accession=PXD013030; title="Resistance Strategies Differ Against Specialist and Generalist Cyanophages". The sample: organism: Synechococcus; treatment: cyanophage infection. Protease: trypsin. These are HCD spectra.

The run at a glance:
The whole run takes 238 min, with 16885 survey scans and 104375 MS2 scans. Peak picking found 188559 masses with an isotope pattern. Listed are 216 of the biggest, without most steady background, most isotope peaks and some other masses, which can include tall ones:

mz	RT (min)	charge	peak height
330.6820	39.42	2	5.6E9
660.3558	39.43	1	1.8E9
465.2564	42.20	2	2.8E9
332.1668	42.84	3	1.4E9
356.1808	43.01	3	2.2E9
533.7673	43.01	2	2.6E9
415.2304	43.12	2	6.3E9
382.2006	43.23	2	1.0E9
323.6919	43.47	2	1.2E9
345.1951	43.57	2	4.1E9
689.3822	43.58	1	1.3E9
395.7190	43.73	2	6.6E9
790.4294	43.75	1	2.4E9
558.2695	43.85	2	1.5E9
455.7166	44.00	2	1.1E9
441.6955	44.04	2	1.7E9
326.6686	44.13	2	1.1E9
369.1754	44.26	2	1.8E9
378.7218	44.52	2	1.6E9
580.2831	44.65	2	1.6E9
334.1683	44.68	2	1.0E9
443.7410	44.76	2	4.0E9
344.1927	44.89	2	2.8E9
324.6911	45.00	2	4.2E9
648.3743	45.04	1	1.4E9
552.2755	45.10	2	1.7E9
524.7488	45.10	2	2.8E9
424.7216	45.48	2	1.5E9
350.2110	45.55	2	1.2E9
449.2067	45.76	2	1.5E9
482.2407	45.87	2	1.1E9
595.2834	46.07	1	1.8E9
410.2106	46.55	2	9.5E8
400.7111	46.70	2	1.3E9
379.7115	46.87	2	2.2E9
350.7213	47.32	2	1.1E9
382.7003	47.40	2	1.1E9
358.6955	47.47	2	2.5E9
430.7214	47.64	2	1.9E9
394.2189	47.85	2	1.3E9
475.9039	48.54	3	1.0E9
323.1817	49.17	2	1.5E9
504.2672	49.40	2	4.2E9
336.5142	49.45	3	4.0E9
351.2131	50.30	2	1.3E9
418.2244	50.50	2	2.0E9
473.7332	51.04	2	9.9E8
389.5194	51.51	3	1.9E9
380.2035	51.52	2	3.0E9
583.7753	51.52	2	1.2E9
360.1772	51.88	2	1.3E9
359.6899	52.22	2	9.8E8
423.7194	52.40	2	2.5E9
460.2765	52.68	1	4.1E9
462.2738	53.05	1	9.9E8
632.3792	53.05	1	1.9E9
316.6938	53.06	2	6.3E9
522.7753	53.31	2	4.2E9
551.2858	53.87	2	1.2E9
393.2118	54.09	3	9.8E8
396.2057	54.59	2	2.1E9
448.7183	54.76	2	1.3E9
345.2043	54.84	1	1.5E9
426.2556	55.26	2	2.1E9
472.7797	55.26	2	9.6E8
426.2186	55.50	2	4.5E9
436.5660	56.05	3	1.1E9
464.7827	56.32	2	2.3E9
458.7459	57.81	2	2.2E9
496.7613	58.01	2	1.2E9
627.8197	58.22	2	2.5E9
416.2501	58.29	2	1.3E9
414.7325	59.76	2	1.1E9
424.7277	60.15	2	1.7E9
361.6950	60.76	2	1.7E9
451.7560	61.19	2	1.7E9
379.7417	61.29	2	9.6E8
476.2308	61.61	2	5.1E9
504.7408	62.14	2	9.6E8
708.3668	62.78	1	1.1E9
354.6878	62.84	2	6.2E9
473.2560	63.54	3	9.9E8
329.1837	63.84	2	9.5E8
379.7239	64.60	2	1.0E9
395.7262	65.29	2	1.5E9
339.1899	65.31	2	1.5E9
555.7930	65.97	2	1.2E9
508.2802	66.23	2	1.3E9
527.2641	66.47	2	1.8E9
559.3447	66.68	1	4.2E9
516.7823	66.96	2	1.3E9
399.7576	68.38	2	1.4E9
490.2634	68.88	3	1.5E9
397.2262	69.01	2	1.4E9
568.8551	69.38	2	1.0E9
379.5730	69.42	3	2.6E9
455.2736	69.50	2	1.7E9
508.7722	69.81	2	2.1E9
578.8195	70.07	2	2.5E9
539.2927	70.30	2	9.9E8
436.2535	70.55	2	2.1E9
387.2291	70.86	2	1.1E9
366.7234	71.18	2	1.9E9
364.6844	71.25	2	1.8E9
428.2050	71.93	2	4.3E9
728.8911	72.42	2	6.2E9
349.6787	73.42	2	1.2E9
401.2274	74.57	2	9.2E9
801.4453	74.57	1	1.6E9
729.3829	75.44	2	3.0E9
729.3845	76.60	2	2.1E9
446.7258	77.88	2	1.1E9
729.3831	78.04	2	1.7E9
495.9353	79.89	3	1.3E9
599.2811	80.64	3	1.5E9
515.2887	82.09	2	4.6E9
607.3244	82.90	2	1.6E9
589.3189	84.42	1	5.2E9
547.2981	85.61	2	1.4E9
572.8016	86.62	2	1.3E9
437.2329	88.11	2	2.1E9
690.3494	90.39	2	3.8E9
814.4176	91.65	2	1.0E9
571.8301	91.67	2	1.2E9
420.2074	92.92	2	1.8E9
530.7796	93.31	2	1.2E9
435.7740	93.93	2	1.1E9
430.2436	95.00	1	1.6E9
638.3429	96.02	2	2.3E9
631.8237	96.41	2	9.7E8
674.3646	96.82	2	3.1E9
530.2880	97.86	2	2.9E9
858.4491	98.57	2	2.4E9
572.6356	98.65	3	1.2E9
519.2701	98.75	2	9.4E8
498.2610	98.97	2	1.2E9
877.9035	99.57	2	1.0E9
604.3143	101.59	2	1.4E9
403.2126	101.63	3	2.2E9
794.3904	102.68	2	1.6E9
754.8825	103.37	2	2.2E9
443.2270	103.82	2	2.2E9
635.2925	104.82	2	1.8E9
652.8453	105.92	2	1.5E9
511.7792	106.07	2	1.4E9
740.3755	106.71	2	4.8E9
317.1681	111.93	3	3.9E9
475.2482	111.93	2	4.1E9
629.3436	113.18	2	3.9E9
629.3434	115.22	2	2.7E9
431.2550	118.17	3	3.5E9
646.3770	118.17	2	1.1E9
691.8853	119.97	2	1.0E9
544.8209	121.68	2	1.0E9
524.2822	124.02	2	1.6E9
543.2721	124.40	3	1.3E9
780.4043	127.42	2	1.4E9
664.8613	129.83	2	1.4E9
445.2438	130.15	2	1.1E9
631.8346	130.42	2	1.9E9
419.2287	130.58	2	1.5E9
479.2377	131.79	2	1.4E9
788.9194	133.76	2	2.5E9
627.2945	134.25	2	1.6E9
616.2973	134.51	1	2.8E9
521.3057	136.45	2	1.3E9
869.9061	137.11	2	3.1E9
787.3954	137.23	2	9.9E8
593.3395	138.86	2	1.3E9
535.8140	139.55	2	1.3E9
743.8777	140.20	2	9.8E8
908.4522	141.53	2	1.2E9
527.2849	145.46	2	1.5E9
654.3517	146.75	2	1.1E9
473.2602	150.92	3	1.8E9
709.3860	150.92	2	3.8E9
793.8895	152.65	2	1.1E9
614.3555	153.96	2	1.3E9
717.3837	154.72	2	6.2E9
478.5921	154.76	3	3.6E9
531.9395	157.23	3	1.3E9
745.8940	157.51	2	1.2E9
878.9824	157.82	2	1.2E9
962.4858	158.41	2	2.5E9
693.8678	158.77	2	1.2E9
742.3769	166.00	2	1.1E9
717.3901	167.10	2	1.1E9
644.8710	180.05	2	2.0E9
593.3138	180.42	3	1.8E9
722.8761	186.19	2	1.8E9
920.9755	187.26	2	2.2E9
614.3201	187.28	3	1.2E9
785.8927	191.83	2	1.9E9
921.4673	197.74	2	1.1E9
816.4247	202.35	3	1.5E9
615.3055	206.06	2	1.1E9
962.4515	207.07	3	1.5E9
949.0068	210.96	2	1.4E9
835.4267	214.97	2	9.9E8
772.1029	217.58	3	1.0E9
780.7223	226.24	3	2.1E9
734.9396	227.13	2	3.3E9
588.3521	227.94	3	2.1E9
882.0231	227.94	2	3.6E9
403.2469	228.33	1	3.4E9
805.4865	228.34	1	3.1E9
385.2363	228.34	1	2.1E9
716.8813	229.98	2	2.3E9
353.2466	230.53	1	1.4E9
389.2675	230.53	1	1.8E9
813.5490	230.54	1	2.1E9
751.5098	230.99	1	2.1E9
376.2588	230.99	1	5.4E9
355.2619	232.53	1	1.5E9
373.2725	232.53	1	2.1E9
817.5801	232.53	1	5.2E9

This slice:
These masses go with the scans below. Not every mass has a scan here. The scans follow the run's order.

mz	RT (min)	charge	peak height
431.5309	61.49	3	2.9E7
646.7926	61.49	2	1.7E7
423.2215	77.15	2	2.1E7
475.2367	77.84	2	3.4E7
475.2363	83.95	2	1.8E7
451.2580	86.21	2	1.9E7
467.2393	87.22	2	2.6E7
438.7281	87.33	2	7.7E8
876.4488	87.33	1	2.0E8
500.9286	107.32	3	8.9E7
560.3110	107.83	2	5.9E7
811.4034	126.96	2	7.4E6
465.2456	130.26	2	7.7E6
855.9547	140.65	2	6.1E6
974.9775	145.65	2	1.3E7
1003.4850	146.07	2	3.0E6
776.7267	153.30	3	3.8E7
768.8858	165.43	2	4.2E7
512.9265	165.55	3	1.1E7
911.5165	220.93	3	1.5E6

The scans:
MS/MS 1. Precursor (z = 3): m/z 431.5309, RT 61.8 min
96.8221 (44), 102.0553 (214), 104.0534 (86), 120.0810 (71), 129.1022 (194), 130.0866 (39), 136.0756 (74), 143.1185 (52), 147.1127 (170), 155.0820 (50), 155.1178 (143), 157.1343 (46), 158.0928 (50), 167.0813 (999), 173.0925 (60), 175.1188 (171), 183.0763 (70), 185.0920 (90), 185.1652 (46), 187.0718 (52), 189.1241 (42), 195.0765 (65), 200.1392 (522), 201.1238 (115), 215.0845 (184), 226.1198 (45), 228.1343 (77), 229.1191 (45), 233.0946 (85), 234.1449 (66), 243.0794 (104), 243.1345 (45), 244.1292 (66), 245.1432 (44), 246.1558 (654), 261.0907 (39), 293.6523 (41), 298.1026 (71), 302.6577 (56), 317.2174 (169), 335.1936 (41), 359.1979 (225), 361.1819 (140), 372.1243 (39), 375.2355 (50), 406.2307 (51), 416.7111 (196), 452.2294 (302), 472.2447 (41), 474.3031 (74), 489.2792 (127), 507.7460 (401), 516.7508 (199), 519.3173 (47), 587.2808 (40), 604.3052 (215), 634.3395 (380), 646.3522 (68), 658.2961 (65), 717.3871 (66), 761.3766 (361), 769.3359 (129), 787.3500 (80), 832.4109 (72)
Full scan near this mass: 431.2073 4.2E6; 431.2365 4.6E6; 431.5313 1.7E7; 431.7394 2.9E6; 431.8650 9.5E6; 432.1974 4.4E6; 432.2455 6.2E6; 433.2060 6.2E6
Assigned peaks:
102.06 a(1)
104.05 imm. M
158.09 y(1)-NH3
175.12 y(1)
187.07 int AD
201.12 int DL-CO
229.12 int DL
233.09 a(2)
243.08 b(2)-H2O
244.13 int DK
245.14 y(4)^2
246.16 y(2)
261.09 b(2)
293.65 y(5)-H2O^2
302.66 y(5)^2
359.20 y(6)^2
361.18 y(3)
372.12 b(3)-H2O
416.71 y(7)^2
452.23 y(8)^2
489.28 y(4)
507.75 y(9)-H2O^2
516.75 y(9)^2
587.28 y(5)-NH3
604.31 y(5)
717.39 y(6)
832.41 y(7)
Possible peptides:
1. EMEADLDKDAR (prob. 99%)

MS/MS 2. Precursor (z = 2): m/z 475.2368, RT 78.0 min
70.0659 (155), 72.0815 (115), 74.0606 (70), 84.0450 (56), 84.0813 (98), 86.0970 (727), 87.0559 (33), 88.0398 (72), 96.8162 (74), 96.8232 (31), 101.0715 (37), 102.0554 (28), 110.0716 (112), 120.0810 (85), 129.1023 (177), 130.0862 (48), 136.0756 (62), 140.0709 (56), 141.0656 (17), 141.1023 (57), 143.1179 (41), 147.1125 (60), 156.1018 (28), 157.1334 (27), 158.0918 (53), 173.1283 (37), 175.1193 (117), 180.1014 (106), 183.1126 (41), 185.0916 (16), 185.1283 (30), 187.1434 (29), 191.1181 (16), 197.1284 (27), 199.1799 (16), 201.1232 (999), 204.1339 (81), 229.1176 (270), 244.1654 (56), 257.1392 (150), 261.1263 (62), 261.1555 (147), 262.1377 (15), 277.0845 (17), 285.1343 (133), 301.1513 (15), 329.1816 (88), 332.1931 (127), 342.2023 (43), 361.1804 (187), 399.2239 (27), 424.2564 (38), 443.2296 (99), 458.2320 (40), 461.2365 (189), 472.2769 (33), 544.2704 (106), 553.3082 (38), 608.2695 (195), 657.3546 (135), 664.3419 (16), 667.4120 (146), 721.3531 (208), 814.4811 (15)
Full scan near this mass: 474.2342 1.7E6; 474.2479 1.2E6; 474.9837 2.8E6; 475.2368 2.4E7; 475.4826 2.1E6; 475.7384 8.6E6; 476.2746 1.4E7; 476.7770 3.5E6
Assigned peaks: none
Possible peptides: unknown

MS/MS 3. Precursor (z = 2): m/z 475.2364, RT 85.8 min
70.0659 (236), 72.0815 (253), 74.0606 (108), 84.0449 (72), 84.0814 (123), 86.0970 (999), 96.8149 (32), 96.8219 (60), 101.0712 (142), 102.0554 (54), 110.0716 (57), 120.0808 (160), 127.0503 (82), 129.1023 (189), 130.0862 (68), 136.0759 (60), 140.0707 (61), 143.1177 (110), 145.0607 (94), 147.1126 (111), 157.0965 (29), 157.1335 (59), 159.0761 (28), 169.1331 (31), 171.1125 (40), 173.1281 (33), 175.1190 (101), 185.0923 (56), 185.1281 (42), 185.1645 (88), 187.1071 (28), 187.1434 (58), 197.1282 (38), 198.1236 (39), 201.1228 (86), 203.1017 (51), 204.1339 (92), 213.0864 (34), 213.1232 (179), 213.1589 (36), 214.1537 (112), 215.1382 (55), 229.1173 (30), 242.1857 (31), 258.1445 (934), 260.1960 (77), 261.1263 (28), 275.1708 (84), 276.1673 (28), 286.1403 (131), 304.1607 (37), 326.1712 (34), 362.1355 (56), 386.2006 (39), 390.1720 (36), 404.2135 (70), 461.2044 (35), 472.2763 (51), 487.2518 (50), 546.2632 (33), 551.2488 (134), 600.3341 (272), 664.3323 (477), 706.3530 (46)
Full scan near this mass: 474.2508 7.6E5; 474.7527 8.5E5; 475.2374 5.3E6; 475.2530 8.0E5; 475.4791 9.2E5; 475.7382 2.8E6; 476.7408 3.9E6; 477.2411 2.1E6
Assigned peaks:
84.04 imm. E-H2O
84.08 imm. K-NH3
86.10 imm. L/I
102.06 imm. E
129.10 y(1)-H2O
130.09 y(1)-NH3
145.06 a(1)
147.11 y(1)
187.11 y(2)-NH3
204.13 y(2)
258.14 a(2)
261.13 int LM[+15.9949]
275.17 y(3)
286.14 b(2)
386.20 y(4)-H2O
390.17 int LM[+15.9949]E
404.21 y(4)
461.20 int LM[+15.9949]EA
487.25 y(5)-CH4SO
546.26 b(4)
551.25 y(5)
600.33 y(6)-CH4SO
664.33 y(6)
Possible peptides:
1. [+57.0215]-DILM[+15.9949]EAGK (prob. 60%)
2. D[+57.0215]ILM[+15.9949]EAGK (prob. 10%)
Positional isomers that this scan does not fully resolve.

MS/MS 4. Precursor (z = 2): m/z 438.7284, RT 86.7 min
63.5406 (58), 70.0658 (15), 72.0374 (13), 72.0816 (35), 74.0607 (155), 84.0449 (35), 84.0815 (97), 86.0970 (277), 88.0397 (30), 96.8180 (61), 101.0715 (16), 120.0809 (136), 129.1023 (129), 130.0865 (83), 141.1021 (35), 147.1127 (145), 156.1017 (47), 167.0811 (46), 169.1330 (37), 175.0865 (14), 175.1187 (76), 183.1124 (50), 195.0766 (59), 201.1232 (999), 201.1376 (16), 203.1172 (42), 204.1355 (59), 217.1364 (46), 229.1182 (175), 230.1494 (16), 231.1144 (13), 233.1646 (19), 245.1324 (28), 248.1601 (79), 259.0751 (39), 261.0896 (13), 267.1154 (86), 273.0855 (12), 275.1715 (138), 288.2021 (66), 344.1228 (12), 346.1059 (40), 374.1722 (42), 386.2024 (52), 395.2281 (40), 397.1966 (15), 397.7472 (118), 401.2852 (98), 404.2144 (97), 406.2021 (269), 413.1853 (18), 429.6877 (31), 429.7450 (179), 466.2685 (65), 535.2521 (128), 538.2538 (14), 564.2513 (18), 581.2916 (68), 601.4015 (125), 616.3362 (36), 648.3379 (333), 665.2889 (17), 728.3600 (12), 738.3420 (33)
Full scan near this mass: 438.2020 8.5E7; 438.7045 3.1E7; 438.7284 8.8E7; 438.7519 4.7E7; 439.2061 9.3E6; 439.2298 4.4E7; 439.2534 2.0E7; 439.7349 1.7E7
Assigned peaks:
84.04 imm. E-H2O
84.08 imm. K-NH3
86.10 imm. L/I
88.04 a(1)
129.10 y(1)-H2O
130.09 y(1)-NH3
147.11 y(1)
201.12 a(2)
204.14 y(2)
217.14 int LM-CO
229.12 b(2)
245.13 int LM
261.09 int ME
275.17 y(3)
374.17 int LME
386.20 y(4)-H2O
404.21 y(4)
535.25 y(5)
648.34 y(6)
Possible peptides:
1. DILMEAGK (prob. 99%)
Apparently also in the isolation window: M[+15.9949]FDAFTK (2+, m/z 438.20): y(2) 248.16, y(3) 395.23, y(4) 466.27, y(5) 581.29, y(6) 728.36

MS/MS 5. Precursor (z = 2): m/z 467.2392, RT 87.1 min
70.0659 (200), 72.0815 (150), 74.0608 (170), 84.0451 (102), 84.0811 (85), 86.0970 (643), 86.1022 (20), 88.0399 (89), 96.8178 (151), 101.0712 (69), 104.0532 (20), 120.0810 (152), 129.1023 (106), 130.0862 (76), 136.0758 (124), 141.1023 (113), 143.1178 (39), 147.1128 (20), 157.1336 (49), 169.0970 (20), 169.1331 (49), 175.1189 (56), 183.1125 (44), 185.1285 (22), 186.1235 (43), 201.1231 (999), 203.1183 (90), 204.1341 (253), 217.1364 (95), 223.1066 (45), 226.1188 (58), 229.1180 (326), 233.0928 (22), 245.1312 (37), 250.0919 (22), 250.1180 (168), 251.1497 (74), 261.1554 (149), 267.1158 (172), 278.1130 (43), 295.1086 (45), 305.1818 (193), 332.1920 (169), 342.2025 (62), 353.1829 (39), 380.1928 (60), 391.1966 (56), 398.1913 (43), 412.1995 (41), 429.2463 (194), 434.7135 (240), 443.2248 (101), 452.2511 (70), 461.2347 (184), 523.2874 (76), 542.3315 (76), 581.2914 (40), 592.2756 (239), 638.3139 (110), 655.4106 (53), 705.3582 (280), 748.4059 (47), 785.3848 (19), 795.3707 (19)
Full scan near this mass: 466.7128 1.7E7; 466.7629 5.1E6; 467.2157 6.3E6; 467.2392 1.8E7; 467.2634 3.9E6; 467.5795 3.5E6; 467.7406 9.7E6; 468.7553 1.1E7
Assigned peaks:
84.08 imm. K-NH3
86.10 imm. L/I
88.04 a(1)
104.05 imm. M
129.10 y(1)-H2O
130.09 y(1)-NH3
147.11 y(1)
186.12 y(2)-H2O
201.12 a(2)
204.13 y(2)
217.14 int LM-CO
229.12 b(2)
245.13 int LM
342.20 b(3)
353.18 y(6)^2
443.22 y(4)-H2O
461.23 y(4)
592.28 y(5)
705.36 y(6)
Possible peptides:
1. DILME[+57.0215]AGK (prob. 20%)
2. DILMEAGK[+57.0215] (prob. 20%)
Positional isomers that this scan does not fully resolve.

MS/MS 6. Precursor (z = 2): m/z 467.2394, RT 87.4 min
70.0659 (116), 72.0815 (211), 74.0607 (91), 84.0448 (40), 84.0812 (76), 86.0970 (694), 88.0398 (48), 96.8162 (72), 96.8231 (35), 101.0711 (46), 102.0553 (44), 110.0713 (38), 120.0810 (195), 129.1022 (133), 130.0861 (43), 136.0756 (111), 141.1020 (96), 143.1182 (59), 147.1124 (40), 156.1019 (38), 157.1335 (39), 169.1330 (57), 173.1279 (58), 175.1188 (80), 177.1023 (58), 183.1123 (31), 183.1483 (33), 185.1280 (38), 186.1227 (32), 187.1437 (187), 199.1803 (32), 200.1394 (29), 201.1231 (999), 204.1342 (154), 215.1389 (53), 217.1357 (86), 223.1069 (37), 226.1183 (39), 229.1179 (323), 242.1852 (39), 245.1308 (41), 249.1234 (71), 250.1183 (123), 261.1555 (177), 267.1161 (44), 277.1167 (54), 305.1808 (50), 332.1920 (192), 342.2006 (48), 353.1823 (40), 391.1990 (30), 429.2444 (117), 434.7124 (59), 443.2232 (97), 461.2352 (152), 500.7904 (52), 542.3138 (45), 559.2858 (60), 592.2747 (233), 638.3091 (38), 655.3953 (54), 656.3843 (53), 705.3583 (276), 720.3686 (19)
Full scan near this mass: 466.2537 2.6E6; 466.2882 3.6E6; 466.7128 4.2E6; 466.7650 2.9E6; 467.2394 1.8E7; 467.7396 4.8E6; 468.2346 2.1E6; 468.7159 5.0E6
Assigned peaks:
84.08 imm. K-NH3
86.10 imm. L/I
88.04 a(1)
129.10 y(1)-H2O
130.09 y(1)-NH3
147.11 y(1)
186.12 y(2)-H2O
201.12 a(2)
204.13 y(2)
217.14 int LM-CO
229.12 b(2)
245.13 int LM
342.20 b(3)
353.18 y(6)^2
443.22 y(4)-H2O
461.24 y(4)
592.27 y(5)
705.36 y(6)
Possible peptides:
1. DILME[+57.0215]AGK (prob. 25%)
2. DILMEAGK[+57.0215] (prob. 10%)
Positional isomers that this scan does not fully resolve.

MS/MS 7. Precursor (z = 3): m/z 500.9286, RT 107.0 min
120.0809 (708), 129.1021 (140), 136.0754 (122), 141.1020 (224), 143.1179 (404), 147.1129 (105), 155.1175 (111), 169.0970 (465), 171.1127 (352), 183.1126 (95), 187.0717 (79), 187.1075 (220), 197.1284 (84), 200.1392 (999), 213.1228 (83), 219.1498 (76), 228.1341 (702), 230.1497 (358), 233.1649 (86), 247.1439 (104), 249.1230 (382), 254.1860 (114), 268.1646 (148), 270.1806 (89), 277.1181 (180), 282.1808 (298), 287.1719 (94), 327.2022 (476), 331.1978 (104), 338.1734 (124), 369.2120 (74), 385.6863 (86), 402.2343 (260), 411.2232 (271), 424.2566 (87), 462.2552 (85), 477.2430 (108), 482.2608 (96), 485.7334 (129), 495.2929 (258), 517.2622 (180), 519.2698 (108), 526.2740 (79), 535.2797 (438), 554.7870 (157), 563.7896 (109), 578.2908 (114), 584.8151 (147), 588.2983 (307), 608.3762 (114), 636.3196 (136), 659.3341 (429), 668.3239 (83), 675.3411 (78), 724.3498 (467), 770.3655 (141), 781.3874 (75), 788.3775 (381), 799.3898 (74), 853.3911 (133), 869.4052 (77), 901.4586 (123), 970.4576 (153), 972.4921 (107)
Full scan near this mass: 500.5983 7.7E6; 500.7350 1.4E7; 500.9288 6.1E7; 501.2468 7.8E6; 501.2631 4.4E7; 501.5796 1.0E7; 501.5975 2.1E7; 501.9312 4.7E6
Assigned peaks:
120.08 imm. F
129.10 y(1)-H2O
143.12 a(2)
147.11 y(1)
171.11 b(2)
270.18 b(3)
485.73 y(9)^2
869.41 y(8)
970.46 y(9)
Possible peptides:
1. AVVFITGVDEHGQK with an M+1 precursor (prob. 50%)

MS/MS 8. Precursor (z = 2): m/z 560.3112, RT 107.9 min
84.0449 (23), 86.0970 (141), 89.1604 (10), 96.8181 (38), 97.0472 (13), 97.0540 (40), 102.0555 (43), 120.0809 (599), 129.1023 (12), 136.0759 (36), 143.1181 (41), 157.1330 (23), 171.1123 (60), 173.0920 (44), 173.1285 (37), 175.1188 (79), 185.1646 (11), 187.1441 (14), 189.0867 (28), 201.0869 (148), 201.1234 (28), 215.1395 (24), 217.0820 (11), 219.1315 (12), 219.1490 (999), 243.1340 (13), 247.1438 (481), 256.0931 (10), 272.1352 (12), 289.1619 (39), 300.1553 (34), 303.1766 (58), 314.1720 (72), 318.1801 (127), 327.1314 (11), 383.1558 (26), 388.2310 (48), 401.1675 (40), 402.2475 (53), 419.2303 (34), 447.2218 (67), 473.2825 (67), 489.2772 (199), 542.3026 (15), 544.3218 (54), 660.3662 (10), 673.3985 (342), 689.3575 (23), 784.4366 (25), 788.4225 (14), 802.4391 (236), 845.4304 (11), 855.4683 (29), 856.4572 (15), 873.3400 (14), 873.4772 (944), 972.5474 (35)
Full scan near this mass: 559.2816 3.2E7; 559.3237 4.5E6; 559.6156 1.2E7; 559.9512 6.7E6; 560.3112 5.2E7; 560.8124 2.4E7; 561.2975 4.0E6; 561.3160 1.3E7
Assigned peaks:
84.04 imm. E-H2O
86.10 imm. L/I
102.06 imm. E
120.08 imm. F
143.12 int VA-CO
171.11 int VA
173.09 int AT
173.13 int TV-CO
175.12 y(1)
201.09 int AE
201.12 int TV
215.14 int EL-CO
219.15 a(2)
243.13 int EL
247.14 b(2)
272.14 y(2)-NH3
289.16 y(2)
300.16 int VAE
314.17 int AEL
318.18 b(3)
388.23 y(3)
419.23 a(4)
447.22 b(4)
489.28 y(4)
673.40 y(6)
784.44 y(7)-H2O
802.44 y(7)
855.47 y(8)-H2O
856.46 y(8)-NH3
873.48 y(8)
972.55 y(9)
Possible peptides:
1. FVAELATVNR (prob. 99%)
Apparently also in the isolation window: DTTTIVAEGNEAAVGAR (3+, m/z 558.95): b(2) 217.08, y(3) 303.18, y(4) 402.25, y(5) 473.28, y(6) 544.32

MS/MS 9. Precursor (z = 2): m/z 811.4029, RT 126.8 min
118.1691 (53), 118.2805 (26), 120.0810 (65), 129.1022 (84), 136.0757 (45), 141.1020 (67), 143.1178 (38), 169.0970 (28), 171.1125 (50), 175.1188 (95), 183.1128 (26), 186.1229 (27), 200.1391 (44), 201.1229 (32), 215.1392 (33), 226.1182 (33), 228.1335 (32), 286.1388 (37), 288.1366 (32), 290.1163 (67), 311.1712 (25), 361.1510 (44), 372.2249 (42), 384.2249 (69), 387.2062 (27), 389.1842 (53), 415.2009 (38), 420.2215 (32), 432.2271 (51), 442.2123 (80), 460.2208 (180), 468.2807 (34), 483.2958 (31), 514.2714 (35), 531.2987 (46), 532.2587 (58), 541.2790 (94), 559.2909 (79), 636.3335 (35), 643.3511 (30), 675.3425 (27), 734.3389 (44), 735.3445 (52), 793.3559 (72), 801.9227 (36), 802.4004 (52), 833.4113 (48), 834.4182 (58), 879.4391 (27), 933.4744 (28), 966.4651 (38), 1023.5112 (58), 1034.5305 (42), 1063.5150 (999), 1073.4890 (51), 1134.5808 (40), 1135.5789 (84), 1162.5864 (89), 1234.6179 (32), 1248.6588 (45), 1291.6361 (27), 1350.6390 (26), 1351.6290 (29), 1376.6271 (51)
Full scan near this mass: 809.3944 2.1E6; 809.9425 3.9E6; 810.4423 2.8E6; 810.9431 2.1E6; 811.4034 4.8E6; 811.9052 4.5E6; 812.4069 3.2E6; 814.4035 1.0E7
Assigned peaks:
143.12 a(2)
171.11 b(2)
175.12 y(1)
288.14 int GMV
290.12 int TGM
311.17 b(4)-H2O
361.15 int ATGM
389.18 int TGMV
415.20 int MVPS
432.23 a(5)
442.21 b(5)-H2O
460.22 b(5)
531.30 a(6)
532.26 y(10)^2
541.28 b(6)-H2O
559.29 b(6)
636.33 y(6)
802.40 precursor-H2O^2
879.44 y(8)
966.47 y(9)
1063.52 y(10)
1162.59 y(11)
1350.64 y(13)
Possible peptides:
1. VATGMVPSGWSATTTR (prob. 99%)

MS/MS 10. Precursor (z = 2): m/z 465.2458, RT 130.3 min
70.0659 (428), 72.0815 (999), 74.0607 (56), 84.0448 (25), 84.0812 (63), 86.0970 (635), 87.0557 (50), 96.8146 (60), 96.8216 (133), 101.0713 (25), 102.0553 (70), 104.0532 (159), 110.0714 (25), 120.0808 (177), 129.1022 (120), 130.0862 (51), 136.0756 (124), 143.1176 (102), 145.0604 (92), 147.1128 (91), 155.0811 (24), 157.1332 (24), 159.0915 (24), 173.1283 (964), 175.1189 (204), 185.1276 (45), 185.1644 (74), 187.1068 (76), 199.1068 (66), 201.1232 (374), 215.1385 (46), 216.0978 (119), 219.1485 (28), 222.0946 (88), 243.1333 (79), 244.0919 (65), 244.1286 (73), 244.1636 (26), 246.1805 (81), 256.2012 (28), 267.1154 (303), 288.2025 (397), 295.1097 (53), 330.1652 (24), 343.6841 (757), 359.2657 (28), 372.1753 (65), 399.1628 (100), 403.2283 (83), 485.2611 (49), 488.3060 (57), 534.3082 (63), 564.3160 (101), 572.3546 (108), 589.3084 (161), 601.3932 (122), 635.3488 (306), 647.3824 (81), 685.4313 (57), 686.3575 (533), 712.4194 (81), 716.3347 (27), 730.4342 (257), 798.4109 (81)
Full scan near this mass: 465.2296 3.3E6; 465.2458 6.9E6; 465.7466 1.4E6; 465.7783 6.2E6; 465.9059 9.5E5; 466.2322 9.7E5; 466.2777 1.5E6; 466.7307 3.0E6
Assigned peaks:
70.07 imm. P
72.08 imm. V
86.10 imm. L/I
145.06 b(2)
159.09 imm. W
175.12 y(1)
244.13 b(3)
288.20 y(2)
343.68 y(5)^2
399.16 int PWD
403.23 y(3)
589.31 y(4)
686.36 y(5)
Possible peptides:
1. SGVPWDLR (prob. 99%)

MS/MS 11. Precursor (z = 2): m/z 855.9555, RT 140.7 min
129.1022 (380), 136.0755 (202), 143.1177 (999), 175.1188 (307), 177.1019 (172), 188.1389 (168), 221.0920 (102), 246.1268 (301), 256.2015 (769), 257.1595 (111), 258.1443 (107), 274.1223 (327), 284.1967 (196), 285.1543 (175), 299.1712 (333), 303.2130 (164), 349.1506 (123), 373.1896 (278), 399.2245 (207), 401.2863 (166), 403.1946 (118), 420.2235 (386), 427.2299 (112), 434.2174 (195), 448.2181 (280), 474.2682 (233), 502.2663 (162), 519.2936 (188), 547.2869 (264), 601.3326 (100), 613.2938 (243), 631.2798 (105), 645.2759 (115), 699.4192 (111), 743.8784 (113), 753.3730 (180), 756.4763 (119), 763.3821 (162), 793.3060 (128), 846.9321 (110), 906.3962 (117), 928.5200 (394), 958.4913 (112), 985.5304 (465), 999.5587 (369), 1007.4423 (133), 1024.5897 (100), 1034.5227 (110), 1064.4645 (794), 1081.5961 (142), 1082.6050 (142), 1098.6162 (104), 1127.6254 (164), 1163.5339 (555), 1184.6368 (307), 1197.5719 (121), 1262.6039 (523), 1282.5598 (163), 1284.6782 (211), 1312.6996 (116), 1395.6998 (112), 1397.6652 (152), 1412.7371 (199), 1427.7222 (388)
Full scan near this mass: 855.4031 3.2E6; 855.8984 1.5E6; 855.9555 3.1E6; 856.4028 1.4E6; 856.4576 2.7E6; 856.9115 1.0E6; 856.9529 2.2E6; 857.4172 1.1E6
Assigned peaks:
143.12 a(1)
175.12 y(1)
299.17 b(2)
303.21 y(2)
427.23 b(3)
547.29 y(4)
613.29 b(5)
985.53 y(8)
1034.52 b(9)-NH3
1081.60 y(9)-NH3
1082.61 y(9)-NH3 isotope
1098.62 y(9)
1284.68 y(11)
1395.70 y(12)-NH3
1412.74 y(12)
Possible peptides:
1. [+57.0215]-IQQGEIPDILEDKR (prob. 65%)

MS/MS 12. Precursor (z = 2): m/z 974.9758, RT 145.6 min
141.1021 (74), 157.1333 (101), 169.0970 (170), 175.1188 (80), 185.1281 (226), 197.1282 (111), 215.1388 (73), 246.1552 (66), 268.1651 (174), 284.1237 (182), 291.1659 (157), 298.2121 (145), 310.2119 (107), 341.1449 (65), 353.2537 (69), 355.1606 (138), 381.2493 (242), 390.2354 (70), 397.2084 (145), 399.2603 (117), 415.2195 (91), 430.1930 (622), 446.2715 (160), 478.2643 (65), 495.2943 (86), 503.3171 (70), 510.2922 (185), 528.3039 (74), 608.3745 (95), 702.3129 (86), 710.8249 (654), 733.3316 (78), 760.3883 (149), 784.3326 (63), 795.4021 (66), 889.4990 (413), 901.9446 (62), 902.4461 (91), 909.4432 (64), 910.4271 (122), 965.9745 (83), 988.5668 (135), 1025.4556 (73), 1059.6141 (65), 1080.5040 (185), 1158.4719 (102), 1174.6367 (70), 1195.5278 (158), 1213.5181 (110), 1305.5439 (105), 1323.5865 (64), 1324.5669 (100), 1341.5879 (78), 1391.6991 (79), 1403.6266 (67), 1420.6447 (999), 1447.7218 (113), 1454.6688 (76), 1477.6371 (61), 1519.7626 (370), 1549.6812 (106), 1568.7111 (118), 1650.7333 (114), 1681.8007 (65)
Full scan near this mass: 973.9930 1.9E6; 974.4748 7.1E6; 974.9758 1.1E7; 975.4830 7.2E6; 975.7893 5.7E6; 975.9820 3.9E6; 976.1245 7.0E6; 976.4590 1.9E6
Assigned peaks:
141.10 a(2)
169.10 b(2)
268.17 b(3)
284.12 int PAD
310.21 int PVL
353.25 a(4)
355.16 int PADA
381.25 b(4)
430.19 y(5)
478.26 b(5)-NH3
495.29 b(5)
608.37 b(6)
760.39 b(14)^2
901.94 b(17)^2
902.45 b(17)^2 isotope
965.97 precursor-H2O^2
1025.46 y(10)
1195.53 y(12)-H2O
1213.52 y(12)
1323.59 y(13)-H2O
1324.57 y(13)-NH3
1341.59 y(13)
1391.70 b(13)
1454.67 y(14)
1519.76 b(14)
1568.71 y(15)
1681.80 y(16)
Possible peptides:
1. APVLNLQTSGSHWQPADAG (prob. 99%)
Apparently also in the isolation window: SFEQTHGENQFTAGDTDAVGTEVLVSGK (3+, m/z 975.46): y(3) 291.17, y(4) 390.24, y(5) 503.32, y(9) 889.50, y(10) 988.57, y(12) 1174.64, b(11) 1305.54, y(15) 1447.72, b(13) 1477.64

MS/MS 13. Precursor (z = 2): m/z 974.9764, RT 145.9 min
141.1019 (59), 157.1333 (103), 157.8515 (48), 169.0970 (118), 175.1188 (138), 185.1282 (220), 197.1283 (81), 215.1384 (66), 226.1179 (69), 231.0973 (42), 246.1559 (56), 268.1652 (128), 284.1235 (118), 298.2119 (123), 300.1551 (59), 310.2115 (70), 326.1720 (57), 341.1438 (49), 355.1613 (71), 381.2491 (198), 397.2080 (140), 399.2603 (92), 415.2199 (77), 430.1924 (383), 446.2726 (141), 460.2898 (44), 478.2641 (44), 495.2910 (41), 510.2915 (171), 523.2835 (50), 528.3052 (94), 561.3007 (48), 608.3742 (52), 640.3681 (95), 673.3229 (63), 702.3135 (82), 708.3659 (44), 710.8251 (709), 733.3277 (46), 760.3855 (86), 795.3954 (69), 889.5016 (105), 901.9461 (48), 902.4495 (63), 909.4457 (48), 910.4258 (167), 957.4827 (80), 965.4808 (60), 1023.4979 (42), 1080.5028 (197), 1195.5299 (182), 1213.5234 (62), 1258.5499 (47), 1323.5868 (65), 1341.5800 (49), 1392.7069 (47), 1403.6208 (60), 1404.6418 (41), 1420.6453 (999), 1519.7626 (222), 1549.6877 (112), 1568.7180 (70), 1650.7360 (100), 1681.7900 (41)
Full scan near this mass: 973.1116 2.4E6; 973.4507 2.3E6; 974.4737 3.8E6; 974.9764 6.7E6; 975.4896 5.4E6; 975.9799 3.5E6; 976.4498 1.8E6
The same precursor as scan 12 and at about the same time. Recurring here: scan 12's b(14), b(14)^2, b(17)^2, y(5), y(12), y(13), y(15) and y(16).
Assigned peaks:
141.10 a(2)
169.10 b(2)
268.17 b(3)
284.12 int PAD
310.21 int PVL
355.16 int PADA
381.25 b(4)
430.19 y(5)
478.26 b(5)-NH3
495.29 b(5)
608.37 b(6)
760.39 b(14)^2
901.95 b(17)^2
902.45 b(17)^2 isotope
1213.52 y(12)
1341.58 y(13)
1519.76 b(14)
1568.72 y(15)
1681.79 y(16)
Possible peptides:
1. APVLNLQTSGSHWQPADAG (prob. 90%)

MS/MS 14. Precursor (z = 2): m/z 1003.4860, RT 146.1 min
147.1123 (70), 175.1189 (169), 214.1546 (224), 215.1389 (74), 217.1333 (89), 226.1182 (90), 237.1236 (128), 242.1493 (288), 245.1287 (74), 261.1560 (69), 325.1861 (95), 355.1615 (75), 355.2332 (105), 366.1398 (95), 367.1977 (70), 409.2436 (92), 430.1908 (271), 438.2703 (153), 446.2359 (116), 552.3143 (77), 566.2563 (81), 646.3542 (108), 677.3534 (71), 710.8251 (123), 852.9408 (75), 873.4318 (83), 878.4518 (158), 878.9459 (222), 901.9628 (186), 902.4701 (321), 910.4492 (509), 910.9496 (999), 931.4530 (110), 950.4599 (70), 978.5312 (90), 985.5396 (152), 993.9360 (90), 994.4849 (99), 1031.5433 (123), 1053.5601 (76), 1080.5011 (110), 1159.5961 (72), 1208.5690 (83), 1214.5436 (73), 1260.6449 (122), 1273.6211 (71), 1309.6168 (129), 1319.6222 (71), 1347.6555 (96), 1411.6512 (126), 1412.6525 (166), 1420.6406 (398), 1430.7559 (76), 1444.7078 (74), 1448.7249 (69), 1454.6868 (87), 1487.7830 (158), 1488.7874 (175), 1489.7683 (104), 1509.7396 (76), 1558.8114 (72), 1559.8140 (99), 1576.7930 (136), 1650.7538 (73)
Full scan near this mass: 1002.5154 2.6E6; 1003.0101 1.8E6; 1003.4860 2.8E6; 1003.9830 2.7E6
Assigned peaks:
226.12 b(2)
325.19 b(3)
430.19 y(5)
438.27 b(4)
552.31 b(5)
994.48 precursor-H2O^2
1448.72 b(13)
1576.79 b(14)
Possible peptides:
1. [+57.0215]-APVLNLQTSGSHWQPADAG (prob. 40%)

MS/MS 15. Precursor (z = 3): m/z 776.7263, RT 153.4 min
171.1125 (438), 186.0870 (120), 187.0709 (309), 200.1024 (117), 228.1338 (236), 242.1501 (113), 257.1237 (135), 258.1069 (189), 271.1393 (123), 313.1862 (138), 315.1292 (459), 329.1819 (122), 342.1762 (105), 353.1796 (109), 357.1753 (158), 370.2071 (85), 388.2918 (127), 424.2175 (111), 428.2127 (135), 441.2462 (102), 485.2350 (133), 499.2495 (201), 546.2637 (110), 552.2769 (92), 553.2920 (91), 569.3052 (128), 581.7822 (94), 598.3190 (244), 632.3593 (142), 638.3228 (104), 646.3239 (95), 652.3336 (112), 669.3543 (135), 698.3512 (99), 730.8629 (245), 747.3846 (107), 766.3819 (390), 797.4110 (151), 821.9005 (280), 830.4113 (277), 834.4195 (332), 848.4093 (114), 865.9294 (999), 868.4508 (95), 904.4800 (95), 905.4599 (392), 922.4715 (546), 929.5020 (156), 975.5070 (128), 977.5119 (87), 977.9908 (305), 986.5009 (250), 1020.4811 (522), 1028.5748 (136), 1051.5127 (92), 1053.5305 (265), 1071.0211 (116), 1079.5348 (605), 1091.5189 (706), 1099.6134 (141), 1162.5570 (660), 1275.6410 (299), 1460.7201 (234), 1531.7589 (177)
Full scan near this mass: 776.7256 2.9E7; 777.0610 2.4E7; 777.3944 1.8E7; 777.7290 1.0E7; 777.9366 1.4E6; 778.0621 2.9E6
Assigned peaks:
171.11 b(2)
186.09 int GQ
187.07 int GE
200.10 int AQ
228.13 b(3)
242.15 int QL
257.12 int QAG
258.11 int EQ
271.14 int AQA
313.19 int QLA
315.13 int GEQ
329.18 a(4)
357.18 b(4)
370.21 int AGQL
388.29 y(3)
428.21 int GEQL
441.25 int QLAQ
485.24 b(5)
546.26 y(10)^2
581.78 y(11)^2
598.32 b(6)
632.36 y(5)
638.32 y(12)^2
652.33 b(7)-NH3
669.35 b(7)
730.86 y(14)^2
747.38 y(6)
766.38 y(15)^2
797.41 b(8)
821.90 y(16)-NH3^2
830.41 y(16)^2
834.42 y(7)
865.93 y(17)^2
868.45 b(9)
905.46 y(8)
922.47 y(18)^2
977.99 y(19)-NH3^2
986.50 y(19)^2
1020.48 y(9)
1053.53 b(11)
1071.02 y(21)-NH3^2
1079.53 y(21)^2
1091.52 y(10)
1162.56 y(11)
1275.64 y(12)
1460.72 y(14)
1531.76 y(15)
Possible peptides:
1. AVGEQLAQAGQLAADASDEDKIK (prob. 99%)

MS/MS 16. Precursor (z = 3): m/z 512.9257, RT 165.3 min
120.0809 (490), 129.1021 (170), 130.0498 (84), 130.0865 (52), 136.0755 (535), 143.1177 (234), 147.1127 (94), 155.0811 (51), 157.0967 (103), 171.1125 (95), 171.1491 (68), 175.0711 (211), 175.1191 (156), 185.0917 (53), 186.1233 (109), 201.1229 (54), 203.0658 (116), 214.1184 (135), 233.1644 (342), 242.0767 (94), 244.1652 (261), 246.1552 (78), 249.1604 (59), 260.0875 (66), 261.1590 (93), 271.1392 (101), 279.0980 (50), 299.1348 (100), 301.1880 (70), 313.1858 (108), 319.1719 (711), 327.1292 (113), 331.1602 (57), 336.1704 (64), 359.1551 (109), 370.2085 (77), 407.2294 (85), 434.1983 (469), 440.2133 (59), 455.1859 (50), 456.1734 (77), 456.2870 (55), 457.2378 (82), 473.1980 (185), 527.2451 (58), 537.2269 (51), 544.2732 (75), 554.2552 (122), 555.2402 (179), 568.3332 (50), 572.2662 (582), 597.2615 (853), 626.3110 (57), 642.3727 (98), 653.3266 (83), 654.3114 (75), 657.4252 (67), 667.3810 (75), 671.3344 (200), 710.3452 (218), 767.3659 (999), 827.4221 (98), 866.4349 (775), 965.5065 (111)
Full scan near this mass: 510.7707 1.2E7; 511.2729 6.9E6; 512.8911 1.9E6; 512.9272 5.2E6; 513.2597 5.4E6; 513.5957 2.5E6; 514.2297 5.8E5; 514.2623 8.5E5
Assigned peaks:
129.10 int GV-CO
136.08 imm. Y
143.12 int GL-CO
157.10 int GV
171.11 int GL
175.07 a(2)
175.12 y(1)
186.12 int VN-CO
203.07 b(2)
214.12 int VN
242.08 b(3)-H2O
260.09 b(3)
271.14 int GVN
279.10 int YD
299.13 y(5)^2
313.19 int VNV
319.17 y(3)
331.16 a(4)
359.16 b(4)
370.21 int GVNV
434.20 y(4)
455.19 b(5)-H2O
456.17 b(5)-NH3
473.20 b(5)
544.27 a(6)
554.26 b(6)-H2O
555.24 b(6)-NH3
572.27 b(6)
597.26 y(5)
653.33 b(7)-H2O
654.31 b(7)-NH3
671.33 b(7)
710.35 y(6)
767.37 y(7)
827.42 b(9)
866.43 y(8)
965.51 y(9)
Possible peptides:
1. DSGVNVVVGLYDGSR (prob. 99%)

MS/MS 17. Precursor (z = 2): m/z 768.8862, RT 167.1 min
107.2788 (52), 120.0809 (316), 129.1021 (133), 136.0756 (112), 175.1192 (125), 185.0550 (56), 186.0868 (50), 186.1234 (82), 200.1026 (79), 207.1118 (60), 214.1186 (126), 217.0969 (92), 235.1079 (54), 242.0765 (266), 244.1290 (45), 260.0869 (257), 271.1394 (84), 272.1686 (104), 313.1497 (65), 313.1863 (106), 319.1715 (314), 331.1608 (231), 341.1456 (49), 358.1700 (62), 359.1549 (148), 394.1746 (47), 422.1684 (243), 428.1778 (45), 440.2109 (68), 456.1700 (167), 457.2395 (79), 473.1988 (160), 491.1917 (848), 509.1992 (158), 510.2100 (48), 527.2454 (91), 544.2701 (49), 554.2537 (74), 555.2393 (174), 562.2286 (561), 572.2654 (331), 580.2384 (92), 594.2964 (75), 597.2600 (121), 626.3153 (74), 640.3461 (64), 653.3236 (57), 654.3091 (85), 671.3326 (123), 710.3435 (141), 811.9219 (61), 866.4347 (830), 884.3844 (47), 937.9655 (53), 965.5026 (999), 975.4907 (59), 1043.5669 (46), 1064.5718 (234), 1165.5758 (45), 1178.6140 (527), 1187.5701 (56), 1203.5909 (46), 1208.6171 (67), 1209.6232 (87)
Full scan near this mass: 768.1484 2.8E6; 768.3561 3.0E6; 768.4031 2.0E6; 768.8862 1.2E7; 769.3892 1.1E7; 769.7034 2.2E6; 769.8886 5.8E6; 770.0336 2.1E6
Same neutral mass as scan 16, in a different charge state, but 2 min later. The peaks in common include scan 16's b(6), b(7), y(1), y(3), y(5), y(6), y(8) and y(9).
Assigned peaks:
136.08 imm. Y
175.12 y(1)
185.06 b(2)-H2O
186.12 int VN-CO
214.12 int VN
242.08 b(3)-H2O
244.13 int SGV
260.09 b(3)
271.14 int GVN
313.19 int VNV
319.17 y(3)
331.16 a(4)
341.15 b(4)-H2O
358.17 int SGVN
359.15 b(4)
456.17 b(5)-NH3
473.20 b(5)
544.27 a(6)
554.25 b(6)-H2O
555.24 b(6)-NH3
572.27 b(6)
580.24 y(5)-NH3
597.26 y(5)
653.32 b(7)-H2O
654.31 b(7)-NH3
671.33 b(7)
710.34 y(6)
866.43 y(8)
965.50 y(9)
1064.57 y(10)
1178.61 y(11)
Possible peptides:
1. DSGVNVVVGLYDGSR (prob. 99%)

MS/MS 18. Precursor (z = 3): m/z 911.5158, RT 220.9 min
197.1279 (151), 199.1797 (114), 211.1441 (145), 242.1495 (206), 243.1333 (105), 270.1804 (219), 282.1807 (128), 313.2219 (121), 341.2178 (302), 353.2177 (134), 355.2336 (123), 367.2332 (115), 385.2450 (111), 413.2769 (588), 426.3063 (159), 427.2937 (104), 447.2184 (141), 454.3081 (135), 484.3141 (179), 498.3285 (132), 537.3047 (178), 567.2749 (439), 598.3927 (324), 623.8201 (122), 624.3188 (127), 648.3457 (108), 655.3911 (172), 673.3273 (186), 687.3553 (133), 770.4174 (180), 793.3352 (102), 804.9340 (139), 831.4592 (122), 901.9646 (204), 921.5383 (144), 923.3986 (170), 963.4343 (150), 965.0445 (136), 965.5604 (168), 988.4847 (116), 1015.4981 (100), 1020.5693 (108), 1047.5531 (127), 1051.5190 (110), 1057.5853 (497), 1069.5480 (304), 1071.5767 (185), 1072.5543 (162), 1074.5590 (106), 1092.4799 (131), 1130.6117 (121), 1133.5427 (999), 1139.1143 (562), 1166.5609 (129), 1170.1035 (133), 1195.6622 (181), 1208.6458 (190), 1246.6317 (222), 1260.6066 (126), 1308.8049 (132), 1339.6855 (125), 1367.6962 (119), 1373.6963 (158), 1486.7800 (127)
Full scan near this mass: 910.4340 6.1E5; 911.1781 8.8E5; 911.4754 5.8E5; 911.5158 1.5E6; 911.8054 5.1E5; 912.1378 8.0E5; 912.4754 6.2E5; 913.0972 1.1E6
Assigned peaks:
242.15 int GLA
270.18 b(3)
282.18 int PAL
313.22 a(4)
341.22 b(4)
353.22 int PALA
355.23 int GLAL
413.28 y(4)-NH3
426.31 a(5)
454.31 b(5)
484.31 y(5)-NH3
598.39 y(6)
901.96 b(18)-H2O^2
921.54 y(18)^2
965.04 y(19)^2
1020.57 y(20)-NH3^2
1057.59 b(11)
1130.61 y(22)-NH3^2
1139.11 y(22)^2
1195.66 y(23)^2
1308.80 y(13)
Possible peptides:
1. VGLALYGQSPADHLGLDLALQPALAVK with an M+2 precursor (prob. 80%)

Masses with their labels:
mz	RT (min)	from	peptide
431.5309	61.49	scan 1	EMEADLDKDAR
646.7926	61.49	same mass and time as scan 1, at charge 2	EMEADLDKDAR
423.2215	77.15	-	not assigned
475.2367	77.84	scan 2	not assigned
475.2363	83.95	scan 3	[+57.0215]-DILM[+15.9949]EAGK (uncertain)
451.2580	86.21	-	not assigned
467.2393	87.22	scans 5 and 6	DILME[+57.0215]AGK (only a guess)
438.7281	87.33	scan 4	DILMEAGK
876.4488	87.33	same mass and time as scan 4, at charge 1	DILMEAGK
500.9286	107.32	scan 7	AVVFITGVDEHGQK with an M+1 precursor (uncertain)
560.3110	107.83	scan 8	FVAELATVNR
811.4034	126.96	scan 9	VATGMVPSGWSATTTR
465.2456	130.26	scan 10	SGVPWDLR
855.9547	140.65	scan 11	[+57.0215]-IQQGEIPDILEDKR (uncertain)
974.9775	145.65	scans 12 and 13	APVLNLQTSGSHWQPADAG
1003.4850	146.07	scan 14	[+57.0215]-APVLNLQTSGSHWQPADAG (only a guess)
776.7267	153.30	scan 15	AVGEQLAQAGQLAADASDEDKIK
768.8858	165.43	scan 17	DSGVNVVVGLYDGSR
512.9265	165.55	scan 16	DSGVNVVVGLYDGSR
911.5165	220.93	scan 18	VGLALYGQSPADHLGLDLALQPALAVK with an M+2 precursor (uncertain)